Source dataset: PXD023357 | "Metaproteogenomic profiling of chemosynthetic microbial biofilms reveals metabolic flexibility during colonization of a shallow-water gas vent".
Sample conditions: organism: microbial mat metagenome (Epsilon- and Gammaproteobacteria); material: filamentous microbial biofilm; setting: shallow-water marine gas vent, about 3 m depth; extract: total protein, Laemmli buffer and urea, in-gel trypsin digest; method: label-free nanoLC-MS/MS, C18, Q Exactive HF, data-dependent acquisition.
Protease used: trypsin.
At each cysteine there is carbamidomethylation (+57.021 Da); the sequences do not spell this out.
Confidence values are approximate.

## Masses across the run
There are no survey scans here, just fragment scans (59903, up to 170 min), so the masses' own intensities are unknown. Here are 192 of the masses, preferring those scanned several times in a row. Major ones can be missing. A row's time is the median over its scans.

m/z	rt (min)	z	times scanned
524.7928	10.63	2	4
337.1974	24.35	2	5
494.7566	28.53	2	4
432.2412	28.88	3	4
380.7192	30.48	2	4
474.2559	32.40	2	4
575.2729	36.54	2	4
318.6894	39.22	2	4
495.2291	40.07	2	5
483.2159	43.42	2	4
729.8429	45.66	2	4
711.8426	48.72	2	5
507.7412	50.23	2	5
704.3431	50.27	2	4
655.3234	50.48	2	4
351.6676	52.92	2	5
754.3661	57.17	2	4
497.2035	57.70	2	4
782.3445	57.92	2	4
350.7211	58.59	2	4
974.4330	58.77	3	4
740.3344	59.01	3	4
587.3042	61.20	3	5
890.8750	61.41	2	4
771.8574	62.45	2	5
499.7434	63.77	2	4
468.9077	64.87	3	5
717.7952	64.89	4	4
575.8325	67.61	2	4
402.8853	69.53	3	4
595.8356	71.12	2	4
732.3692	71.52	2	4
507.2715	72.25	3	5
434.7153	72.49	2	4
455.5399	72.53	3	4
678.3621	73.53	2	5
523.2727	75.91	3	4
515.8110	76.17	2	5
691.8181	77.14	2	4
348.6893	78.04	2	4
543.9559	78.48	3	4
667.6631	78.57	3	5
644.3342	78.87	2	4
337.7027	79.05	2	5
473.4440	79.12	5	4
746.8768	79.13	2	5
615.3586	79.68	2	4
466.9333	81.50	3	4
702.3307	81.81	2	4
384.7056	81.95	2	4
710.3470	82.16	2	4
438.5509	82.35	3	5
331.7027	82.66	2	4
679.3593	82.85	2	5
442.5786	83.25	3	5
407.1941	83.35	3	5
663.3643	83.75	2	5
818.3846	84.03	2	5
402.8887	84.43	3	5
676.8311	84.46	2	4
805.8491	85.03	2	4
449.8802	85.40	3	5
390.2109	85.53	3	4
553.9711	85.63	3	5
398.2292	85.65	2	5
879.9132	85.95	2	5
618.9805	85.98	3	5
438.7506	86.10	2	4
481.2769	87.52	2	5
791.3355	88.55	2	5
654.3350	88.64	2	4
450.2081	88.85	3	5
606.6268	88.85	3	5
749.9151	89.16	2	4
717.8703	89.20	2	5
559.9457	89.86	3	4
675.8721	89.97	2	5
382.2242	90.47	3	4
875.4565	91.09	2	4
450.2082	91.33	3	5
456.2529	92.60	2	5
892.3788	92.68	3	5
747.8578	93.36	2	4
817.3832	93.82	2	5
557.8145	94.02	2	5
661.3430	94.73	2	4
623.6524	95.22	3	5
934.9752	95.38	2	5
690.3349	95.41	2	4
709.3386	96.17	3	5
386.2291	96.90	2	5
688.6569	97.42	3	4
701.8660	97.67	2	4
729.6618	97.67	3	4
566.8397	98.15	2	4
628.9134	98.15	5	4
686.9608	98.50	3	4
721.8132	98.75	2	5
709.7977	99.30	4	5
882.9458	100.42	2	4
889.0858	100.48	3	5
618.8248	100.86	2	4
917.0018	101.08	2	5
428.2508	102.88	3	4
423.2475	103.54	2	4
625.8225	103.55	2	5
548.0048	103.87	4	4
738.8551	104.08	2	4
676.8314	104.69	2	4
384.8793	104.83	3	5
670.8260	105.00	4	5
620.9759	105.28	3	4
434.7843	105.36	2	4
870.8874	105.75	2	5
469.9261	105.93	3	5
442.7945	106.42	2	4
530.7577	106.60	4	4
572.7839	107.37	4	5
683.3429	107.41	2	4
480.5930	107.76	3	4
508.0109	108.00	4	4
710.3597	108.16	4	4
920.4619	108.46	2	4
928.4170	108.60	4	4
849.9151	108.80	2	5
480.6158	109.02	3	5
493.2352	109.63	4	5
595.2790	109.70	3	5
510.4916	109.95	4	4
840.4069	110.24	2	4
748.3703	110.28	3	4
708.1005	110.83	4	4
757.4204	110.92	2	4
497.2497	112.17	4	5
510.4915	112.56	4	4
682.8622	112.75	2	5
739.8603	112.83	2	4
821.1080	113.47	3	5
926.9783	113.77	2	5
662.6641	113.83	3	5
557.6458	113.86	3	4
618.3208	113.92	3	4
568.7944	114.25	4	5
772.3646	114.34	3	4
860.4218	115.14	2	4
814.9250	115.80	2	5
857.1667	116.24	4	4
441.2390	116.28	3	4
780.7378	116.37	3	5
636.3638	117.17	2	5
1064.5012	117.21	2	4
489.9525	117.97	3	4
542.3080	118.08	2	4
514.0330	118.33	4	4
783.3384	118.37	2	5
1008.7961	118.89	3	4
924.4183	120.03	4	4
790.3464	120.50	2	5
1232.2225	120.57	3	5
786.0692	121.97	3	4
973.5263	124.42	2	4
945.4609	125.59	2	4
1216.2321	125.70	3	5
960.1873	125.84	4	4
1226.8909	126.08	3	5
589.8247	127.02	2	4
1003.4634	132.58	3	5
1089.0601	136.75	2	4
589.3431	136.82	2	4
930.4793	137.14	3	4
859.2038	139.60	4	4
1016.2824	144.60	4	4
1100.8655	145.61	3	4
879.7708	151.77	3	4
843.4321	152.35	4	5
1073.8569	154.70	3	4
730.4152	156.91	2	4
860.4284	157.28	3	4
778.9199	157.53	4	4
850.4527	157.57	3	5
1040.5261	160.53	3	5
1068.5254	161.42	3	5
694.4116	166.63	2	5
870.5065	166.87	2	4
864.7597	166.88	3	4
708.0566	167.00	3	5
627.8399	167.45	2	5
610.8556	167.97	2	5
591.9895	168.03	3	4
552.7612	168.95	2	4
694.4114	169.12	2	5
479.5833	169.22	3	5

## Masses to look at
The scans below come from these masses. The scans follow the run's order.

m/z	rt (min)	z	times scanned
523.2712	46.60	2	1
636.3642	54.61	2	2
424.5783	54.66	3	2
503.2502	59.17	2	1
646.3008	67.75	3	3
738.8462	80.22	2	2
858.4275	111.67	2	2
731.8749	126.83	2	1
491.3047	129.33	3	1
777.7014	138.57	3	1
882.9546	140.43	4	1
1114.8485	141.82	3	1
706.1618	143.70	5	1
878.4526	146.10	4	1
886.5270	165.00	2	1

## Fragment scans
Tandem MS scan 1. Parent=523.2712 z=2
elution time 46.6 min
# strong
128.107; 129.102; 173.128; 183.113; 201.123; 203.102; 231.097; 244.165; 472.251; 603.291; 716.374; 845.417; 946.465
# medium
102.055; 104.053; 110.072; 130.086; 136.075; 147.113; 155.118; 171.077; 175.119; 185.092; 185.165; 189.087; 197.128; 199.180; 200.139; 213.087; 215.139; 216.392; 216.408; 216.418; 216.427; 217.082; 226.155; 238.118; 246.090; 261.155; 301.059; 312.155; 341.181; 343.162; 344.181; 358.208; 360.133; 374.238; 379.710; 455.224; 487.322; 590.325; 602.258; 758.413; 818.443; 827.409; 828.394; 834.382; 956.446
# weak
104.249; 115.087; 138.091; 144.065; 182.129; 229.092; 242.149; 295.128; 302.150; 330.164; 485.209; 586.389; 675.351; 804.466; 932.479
Ions assigned: 147.113 y1 +K; 244.165 y2 +P; 358.208 y3 +N; 472.251 y4 +N; 603.291 y5 +M; 302.150 y5^2+; 716.374 y6 +L; 845.417 y7 +E; 946.465 y8 +T; 201.123 b2 +VT; 330.164 b3 +E; 129.102 y1-H2O; 130.086 y1-NH3; 226.155 y2-H2O; 341.181 y3-NH3; 455.224 y4-NH3; 827.409 y7-H2O; 828.394 y7-NH3; 183.113 b2-H2O; 312.155 b3-H2O; 173.128 a2; 203.102 internal TE-CO; 213.087 internal TE-H2O; 229.092 internal NN; 231.097 internal TE; 246.090 internal MN; 344.181 internal TEL; 360.133 internal MNN; 102.055 immonium E; 104.053 immonium M
Top hit: VTELMNNPK, 0.99

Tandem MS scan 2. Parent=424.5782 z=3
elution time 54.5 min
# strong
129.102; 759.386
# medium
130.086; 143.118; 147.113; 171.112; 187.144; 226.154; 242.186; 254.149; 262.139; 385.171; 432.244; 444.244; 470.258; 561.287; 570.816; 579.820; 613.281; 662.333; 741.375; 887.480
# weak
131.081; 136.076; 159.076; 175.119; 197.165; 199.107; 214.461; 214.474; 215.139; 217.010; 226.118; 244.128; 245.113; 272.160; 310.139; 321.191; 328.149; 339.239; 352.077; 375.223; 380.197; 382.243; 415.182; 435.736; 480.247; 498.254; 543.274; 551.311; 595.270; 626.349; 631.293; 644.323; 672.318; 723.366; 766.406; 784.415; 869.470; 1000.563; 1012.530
Ions assigned: 147.113 y1 +K; 262.139 y2 +D; 375.223 y3 +L; 432.244 y4 +G; 561.287 y5 +Q[Deamidated]; 662.333 y6 +T; 759.386 y7 +P; 380.197 y7^2+; 887.480 y8 +K; 444.244 y8^2+; 1000.563 y9 +L; 551.311 y10^2+ +T; 579.820 y11^2+ +G; 171.112 b2 +IG; 272.160 b3 +T; 129.102 y1-H2O; 130.086 y1-NH3; 244.128 y2-H2O; 245.113 y2-NH3; 543.274 y5-H2O; 644.323 y6-H2O; 741.375 y7-H2O; 869.470 y8-H2O; 570.816 y11-H2O^2+; 254.149 b3-H2O; 143.118 a2; 131.081 internal GT-CO; 159.076 internal GT; 187.144 internal TL-CO; 199.107 internal PT; 215.139 internal TL; 226.154 internal KP; 242.186 internal LK; 310.139 internal PTQ[Deamidated]-H2O; 328.149 internal PTQ[Deamidated]; 339.239 internal LKP; 385.171 internal PTQ[Deamidated]G; 415.182 internal Q[Deamidated]GLD; 498.254 internal PTQ[Deamidated]GL; 613.281 internal PTQ[Deamidated]GLD
Top hit: IGTLKPTQ[Deamidated]GLDK, 0.99

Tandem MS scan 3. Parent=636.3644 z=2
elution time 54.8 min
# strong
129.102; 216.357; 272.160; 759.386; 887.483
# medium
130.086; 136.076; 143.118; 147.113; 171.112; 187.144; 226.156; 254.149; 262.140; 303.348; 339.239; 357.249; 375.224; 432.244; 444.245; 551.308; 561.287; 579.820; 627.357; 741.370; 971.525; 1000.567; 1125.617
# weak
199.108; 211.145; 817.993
The same neutral mass as scan 2, in a different charge state and at about the same time. Recurring here: that scan's y4, y5, y7, y8, y8^2+, y9, y10^2+ and y11^2+.
Ions assigned: 147.113 y1 +K; 262.140 y2 +D; 375.224 y3 +L; 432.244 y4 +G; 561.287 y5 +Q[Deamidated]; 759.386 y7 +PT; 887.483 y8 +K; 444.245 y8^2+; 1000.567 y9 +L; 551.308 y10^2+ +T; 579.820 y11^2+ +G; 171.112 b2 +IG; 272.160 b3 +T; 1125.617 b11; 129.102 y1-H2O; 130.086 y1-NH3; 741.370 y7-H2O; 254.149 b3-H2O; 143.118 a2; 627.357 prec-H2O^2+; 199.108 internal PT; 226.156 internal KP; 339.239 internal LKP
Top hit: IGTLKPTQ[Deamidated]GLDK, 0.98

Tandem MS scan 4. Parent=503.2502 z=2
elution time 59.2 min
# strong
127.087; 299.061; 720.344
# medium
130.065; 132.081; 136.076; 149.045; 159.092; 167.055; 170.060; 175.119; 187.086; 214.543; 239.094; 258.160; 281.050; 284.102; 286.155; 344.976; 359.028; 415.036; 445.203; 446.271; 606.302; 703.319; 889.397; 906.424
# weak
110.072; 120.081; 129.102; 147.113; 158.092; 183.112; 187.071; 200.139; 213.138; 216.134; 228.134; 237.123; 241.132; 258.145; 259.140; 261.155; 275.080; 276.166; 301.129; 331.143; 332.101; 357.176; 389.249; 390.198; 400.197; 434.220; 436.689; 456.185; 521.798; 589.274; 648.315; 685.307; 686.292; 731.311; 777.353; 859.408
Ions assigned: 175.119 y1 +R; 276.166 y2 +T; 389.249 y3 +L; 446.271 y4 +G; 606.302 y5 +C; 720.344 y6 +N; 906.424 y7 +W; 286.155 b2 +VW; 400.197 b3 +N; 158.092 y1-NH3; 259.140 y2-NH3; 589.274 y5-NH3; 703.319 y6-NH3; 889.397 y7-NH3; 445.203 y7-NH3^2+; 258.160 a2; 275.080 internal NC; 301.129 internal WN; 331.143 internal CGL; 332.101 internal NCG; 159.092 immonium W
Top hit: VWNCGLTR, 0.99

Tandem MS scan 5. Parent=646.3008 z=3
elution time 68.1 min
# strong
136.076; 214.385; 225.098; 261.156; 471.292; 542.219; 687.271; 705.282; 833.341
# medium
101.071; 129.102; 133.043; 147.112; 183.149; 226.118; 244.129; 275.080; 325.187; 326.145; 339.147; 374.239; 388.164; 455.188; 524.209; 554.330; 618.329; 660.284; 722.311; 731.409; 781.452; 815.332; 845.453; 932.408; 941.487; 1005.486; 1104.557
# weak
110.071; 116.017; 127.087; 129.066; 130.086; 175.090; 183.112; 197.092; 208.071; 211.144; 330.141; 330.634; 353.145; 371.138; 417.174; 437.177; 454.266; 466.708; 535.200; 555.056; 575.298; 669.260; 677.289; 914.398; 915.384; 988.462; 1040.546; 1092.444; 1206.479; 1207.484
Ions assigned: 147.112 y1 +K; 261.156 y2 +N; 374.239 y3 +I; 471.292 y4 +P; 225.098 b2 +SH; 326.145 b3 +T; 455.188 b4 +E; 129.102 y1-H2O; 130.086 y1-NH3; 244.129 y2-NH3; 454.266 y4-NH3; 437.177 b4-H2O; 325.187 internal PIN; 388.164 internal QVC; 101.071 immonium Q; 110.071 immonium H; 133.043 immonium C(cam); 136.076 immonium Y
Top hit: SHTEEYQVCSLMPINK picked at isotope +1, 0.65; or SHTEEYQ[Deamidated]VCSLMPINK, 0.20
The 1 Da shift has two readings: isotope or deamidation.

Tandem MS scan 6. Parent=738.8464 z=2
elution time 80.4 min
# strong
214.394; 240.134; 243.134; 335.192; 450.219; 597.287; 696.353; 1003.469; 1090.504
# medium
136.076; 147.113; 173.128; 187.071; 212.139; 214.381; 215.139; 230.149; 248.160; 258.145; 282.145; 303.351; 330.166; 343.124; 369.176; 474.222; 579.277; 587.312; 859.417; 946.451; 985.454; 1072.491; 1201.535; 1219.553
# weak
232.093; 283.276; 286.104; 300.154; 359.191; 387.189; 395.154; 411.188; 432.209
Ions assigned: none made
Top hit: no peptide assigned

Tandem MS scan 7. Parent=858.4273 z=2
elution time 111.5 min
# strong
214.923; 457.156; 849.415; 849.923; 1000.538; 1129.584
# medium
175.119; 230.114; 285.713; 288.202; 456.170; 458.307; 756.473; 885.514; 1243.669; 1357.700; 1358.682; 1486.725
Ions assigned: 175.119 y1 +R; 288.202 y2 +I; 458.307 y4 +AV; 756.473 y7 +NAL; 885.514 y8 +E; 1000.538 y9 +D; 1129.584 y10 +E; 1357.700 y12 +DI; 1486.725 y13 +E; 230.114 b2 +QT; 456.170 b4-H2O; 457.156 b4-NH3; 849.415 prec-H2O^2+; 849.923 prec-H2O^2+ iso1
Top hit: QTEDIEDENALAVIR, 0.99

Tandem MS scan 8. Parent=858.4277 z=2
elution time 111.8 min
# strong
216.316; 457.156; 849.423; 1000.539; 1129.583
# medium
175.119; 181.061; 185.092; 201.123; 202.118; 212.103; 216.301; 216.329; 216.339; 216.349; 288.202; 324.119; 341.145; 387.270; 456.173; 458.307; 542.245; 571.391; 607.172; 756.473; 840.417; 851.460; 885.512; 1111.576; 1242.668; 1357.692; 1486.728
Same precursor as scan 7 and at about the same time. Recurring here: scan 7's y2, y4, y7, y8, y9, y10, y12 and y13.
Ions assigned: 175.119 y1 +R; 288.202 y2 +I; 387.270 y3 +V; 458.307 y4 +A; 571.391 y5 +L; 756.473 y7 +NA; 885.512 y8 +E; 1000.539 y9 +D; 1129.583 y10 +E; 1242.668 y11 +I; 1357.692 y12 +D; 1486.728 y13 +E; 1111.576 y10-H2O; 212.103 b2-H2O; 341.145 b3-H2O; 456.173 b4-H2O; 457.156 b4-NH3; 202.118 a2; 849.423 prec-H2O^2+
Top hit: QTEDIEDENALAVIR, 0.99

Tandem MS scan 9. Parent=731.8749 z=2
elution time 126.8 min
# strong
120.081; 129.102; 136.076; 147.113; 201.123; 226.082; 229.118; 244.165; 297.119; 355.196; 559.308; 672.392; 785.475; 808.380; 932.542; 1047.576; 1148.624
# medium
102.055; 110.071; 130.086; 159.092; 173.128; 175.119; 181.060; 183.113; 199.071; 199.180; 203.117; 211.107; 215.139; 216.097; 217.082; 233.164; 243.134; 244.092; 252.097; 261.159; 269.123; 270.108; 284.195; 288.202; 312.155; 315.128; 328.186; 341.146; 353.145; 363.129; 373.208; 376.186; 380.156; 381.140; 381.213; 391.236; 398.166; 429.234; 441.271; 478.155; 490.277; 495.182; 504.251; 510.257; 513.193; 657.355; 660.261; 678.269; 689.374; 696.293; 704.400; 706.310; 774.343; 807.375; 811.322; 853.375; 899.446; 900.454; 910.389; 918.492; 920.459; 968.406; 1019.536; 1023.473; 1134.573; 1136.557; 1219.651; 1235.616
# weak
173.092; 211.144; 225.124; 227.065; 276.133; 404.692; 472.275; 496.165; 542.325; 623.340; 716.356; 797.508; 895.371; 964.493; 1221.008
Ions assigned: none made
Top hit: unidentified

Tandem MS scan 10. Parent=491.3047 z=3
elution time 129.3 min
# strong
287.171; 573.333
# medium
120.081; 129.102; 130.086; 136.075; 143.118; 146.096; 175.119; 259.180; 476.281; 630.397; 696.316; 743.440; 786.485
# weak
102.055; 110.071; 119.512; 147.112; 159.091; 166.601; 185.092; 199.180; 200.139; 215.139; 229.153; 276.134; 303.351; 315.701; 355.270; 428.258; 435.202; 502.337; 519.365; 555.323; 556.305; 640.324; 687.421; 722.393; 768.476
Ions assigned: 175.119 y1 +R; 476.281 y4 +STI; 573.333 y5 +P; 287.171 y5^2+; 743.440 y7 +GI; 355.270 b3 +KLL; 502.337 b4 +F; 630.397 b5 +Q; 315.701 b5^2+; 786.485 b7 +VG; 555.323 y5-H2O; 556.305 y5-NH3; 768.476 b7-H2O; 185.092 internal PS; 215.139 internal TI; 276.134 internal FQ; 120.081 immonium F
Top hit: KLLFQVGIPSTIR, 0.99

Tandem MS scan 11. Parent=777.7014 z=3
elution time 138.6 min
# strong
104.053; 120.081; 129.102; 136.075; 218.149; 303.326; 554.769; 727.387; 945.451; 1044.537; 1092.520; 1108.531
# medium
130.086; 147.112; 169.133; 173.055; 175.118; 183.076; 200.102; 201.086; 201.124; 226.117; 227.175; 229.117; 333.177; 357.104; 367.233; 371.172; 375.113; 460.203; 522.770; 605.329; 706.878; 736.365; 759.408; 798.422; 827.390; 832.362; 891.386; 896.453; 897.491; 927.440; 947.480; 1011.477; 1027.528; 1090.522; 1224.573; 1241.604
Ions assigned: 147.112 y1 +K; 218.149 y2 +A; 333.177 y3 +D; 896.453 y8; 1011.477 y9 +N[Deamidated]; 1108.531 y10 +P; 554.769 y10^2+; 173.055 b2 +DG; 375.113 b4 +SD; 832.362 b8; 945.451 b9 +L; 1092.520 b10 +F; 129.102 y1-H2O; 130.086 y1-NH3; 201.124 y2-NH3; 947.480 y9-CH4SO; 1044.537 y10-CH4SO; 1090.522 y10-H2O; 522.770 y10-CH4SO^2+; 357.104 b4-H2O; 927.440 b9-H2O; 229.117 internal DI; 104.053 immonium M; 120.081 immonium F
Top hit: DGSDITDKLFMPN[Deamidated]GFM[Oxidation]IVDAK, 0.90

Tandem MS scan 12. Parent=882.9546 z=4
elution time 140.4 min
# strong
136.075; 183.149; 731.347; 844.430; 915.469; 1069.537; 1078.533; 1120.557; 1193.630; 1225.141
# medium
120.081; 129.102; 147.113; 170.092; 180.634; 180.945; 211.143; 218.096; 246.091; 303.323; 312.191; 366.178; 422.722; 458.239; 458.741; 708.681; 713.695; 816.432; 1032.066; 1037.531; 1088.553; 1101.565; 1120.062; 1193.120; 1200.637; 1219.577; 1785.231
Ions assigned: 147.113 y1 +K; 816.432 y7; 1101.565 y10 +GDI; 1200.637 y11 +V; 1069.537 y19^2+; 1120.062 y20^2+ +T; 1225.141 y22^2+ +PI; 731.347 b7; 366.178 b7^2+; 844.430 b8 +I; 422.722 b8^2+; 915.469 b9 +A; 458.239 b9^2+; 1078.533 b10 +Y; 129.102 y1-H2O; 1037.531 y19-CH4SO^2+; 183.149 internal PI-CO; 211.143 internal PI; 312.191 internal PIT; 136.075 immonium Y; 458.741 b9^2+ iso1; 1120.557 y20^2+ iso1
Top hit: RASVDMAIAYPITPQSEVM[Oxidation]HLVGDIYAQGHIK picked at isotope +2, 0.80

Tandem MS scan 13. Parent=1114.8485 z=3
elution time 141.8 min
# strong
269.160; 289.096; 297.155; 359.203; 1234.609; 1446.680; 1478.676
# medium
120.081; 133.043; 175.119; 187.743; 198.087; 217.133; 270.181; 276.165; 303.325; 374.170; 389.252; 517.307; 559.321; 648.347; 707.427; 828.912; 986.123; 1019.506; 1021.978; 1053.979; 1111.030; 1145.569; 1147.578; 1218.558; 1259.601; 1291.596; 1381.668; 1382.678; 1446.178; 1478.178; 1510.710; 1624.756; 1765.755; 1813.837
Ions assigned: 175.119 y1 +R; 359.203 y3 +PS; 559.321 y5 +SL; 1259.601 y11; 1053.979 y20^2+; 1291.596 y24^2+; 1478.178 y27^2+ +PFE; 289.096 b3 +AGC; 1218.558 b11-H2O; 270.181 internal IGV; 374.170 internal PFE; 120.081 immonium F; 133.043 immonium C(cam); 1478.676 y27^2+ iso1
Top hit: AGCVPFEFNTIGVDDGIAM[Dioxidation]GHDGMLFSLPSR, 0.35

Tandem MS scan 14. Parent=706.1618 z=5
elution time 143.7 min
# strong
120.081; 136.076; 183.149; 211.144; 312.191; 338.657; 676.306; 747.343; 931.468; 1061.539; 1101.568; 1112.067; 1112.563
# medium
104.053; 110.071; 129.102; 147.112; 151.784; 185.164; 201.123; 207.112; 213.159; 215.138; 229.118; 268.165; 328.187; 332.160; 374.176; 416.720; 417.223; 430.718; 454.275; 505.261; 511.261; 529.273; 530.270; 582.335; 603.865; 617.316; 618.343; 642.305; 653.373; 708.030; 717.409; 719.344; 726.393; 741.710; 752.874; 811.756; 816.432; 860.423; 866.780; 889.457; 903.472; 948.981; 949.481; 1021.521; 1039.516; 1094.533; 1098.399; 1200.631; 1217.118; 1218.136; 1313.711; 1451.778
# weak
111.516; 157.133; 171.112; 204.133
Ions assigned: 147.112 y1 +K; 454.275 y4 +GHI; 582.335 y5 +Q; 653.373 y6 +A; 816.432 y7 +Y; 1101.568 y10 +GDI; 1200.631 y11 +V; 1313.711 y12 +L; 948.981 y17^2+; 1061.539 y19^2+ +PQ; 708.030 y19^3+; 1112.067 y20^2+ +T; 741.710 y20^3+; 1217.118 y22^2+ +PI; 811.756 y22^3+; 529.273 b5; 676.306 b6 +M[Oxidation]; 338.657 b6^2+; 747.343 b7 +A; 374.176 b7^2+; 860.423 b8 +I; 430.718 b8^2+; 931.468 b9 +A; 1094.533 b10 +Y; 129.102 y1-H2O; 511.261 b5-H2O; 719.344 a7; 903.472 a9; 183.149 internal PI-CO; 185.164 internal LV-CO; 201.123 internal EV-CO; 211.144 internal PI; 213.159 internal LV; 215.138 internal IT; 229.118 internal EV; 312.191 internal PIT; 332.160 internal AYP; 104.053 immonium M; 110.071 immonium H; 136.076 immonium Y; 1112.563 y20^2+ iso1
Top hit: RASVDM[Oxidation]AIAYPITPQSEVMHLVGDIYAQGHIK, 0.99

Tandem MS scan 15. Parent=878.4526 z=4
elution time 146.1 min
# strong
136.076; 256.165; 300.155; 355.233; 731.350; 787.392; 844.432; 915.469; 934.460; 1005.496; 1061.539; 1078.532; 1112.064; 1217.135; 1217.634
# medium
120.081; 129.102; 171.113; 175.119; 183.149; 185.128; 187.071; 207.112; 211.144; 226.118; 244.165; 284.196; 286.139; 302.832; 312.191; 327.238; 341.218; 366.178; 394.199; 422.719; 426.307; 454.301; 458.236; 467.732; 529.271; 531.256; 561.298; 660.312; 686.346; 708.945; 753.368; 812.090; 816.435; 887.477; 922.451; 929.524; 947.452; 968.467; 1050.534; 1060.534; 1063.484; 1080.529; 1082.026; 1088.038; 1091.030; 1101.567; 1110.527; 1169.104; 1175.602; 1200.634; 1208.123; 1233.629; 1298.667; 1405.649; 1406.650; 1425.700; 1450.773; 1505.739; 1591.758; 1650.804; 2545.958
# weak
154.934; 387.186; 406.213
Relative to scan 14, this peptide measures about 15.99 Da lighter. Shared peaks include that scan's b5, y7, y10, y11, y19^2+, y20^2+ and y22^2+. Moved by the same mass, divided by the ion's charge: that scan's b6 to 660.312, b7 to 731.350, b7^2+ to 366.178, b8 to 844.432, b8^2+ to 422.719.
Ions assigned: 816.435 y7; 929.524 y8 +I; 1101.567 y10 +GD; 1200.634 y11 +V; 1450.773 y13 +HL; 1061.539 y19^2+; 1112.064 y20^2+ +T; 1217.135 y22^2+ +PI; 1298.667 y23^2+ +Y; 529.271 b5; 660.312 b6 +M; 731.350 b7 +A; 366.178 b7^2+; 844.432 b8 +I; 422.719 b8^2+; 915.469 b9 +A; 458.236 b9^2+; 1078.532 b10 +Y; 129.102 y1-H2O; 1208.123 y22-H2O^2+; 531.256 b10-NH3^2+; 1091.030 b20-NH3^2+; 887.477 a9; 1050.534 a10; 183.149 internal PI-CO; 185.128 internal AI; 211.144 internal PI; 226.118 internal PQ; 256.165 internal AIA; 286.139 internal GDI; 312.191 internal PIT; 136.076 immonium Y; 1217.634 y22^2+ iso1
Top hit: RASVDMAIAYPITPQSEVMHLVGDIYAQGHIK, 0.90

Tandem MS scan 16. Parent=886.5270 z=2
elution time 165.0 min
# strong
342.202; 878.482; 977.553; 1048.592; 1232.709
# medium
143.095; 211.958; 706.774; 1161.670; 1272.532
Ions assigned: 878.482 y8; 977.553 y9 +V; 1048.592 y10 +A; 1161.670 y11 +L; 1232.709 y12 +A; 342.202 b3 +ILD
Top hit: ILDVVALAVPVGFVFGR, 0.90

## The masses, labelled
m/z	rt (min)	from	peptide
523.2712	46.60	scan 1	VTELMNNPK
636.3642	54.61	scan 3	IGTLKPTQ[Deamidated]GLDK
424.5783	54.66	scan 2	IGTLKPTQ[Deamidated]GLDK
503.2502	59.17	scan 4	VWNCGLTR
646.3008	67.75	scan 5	SHTEEYQVCSLMPINK picked at isotope +1 (uncertain)
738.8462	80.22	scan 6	not assigned
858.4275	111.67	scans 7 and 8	QTEDIEDENALAVIR
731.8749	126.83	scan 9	not assigned
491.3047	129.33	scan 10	KLLFQVGIPSTIR
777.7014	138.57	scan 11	DGSDITDKLFMPN[Deamidated]GFM[Oxidation]IVDAK
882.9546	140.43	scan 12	RASVDMAIAYPITPQSEVM[Oxidation]HLVGDIYAQGHIK picked at isotope +2 (uncertain)
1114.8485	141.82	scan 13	AGCVPFEFNTIGVDDGIAM[Dioxidation]GHDGMLFSLPSR (only a guess)
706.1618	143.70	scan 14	RASVDM[Oxidation]AIAYPITPQSEVMHLVGDIYAQGHIK
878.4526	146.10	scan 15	RASVDMAIAYPITPQSEVMHLVGDIYAQGHIK
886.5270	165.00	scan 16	ILDVVALAVPVGFVFGR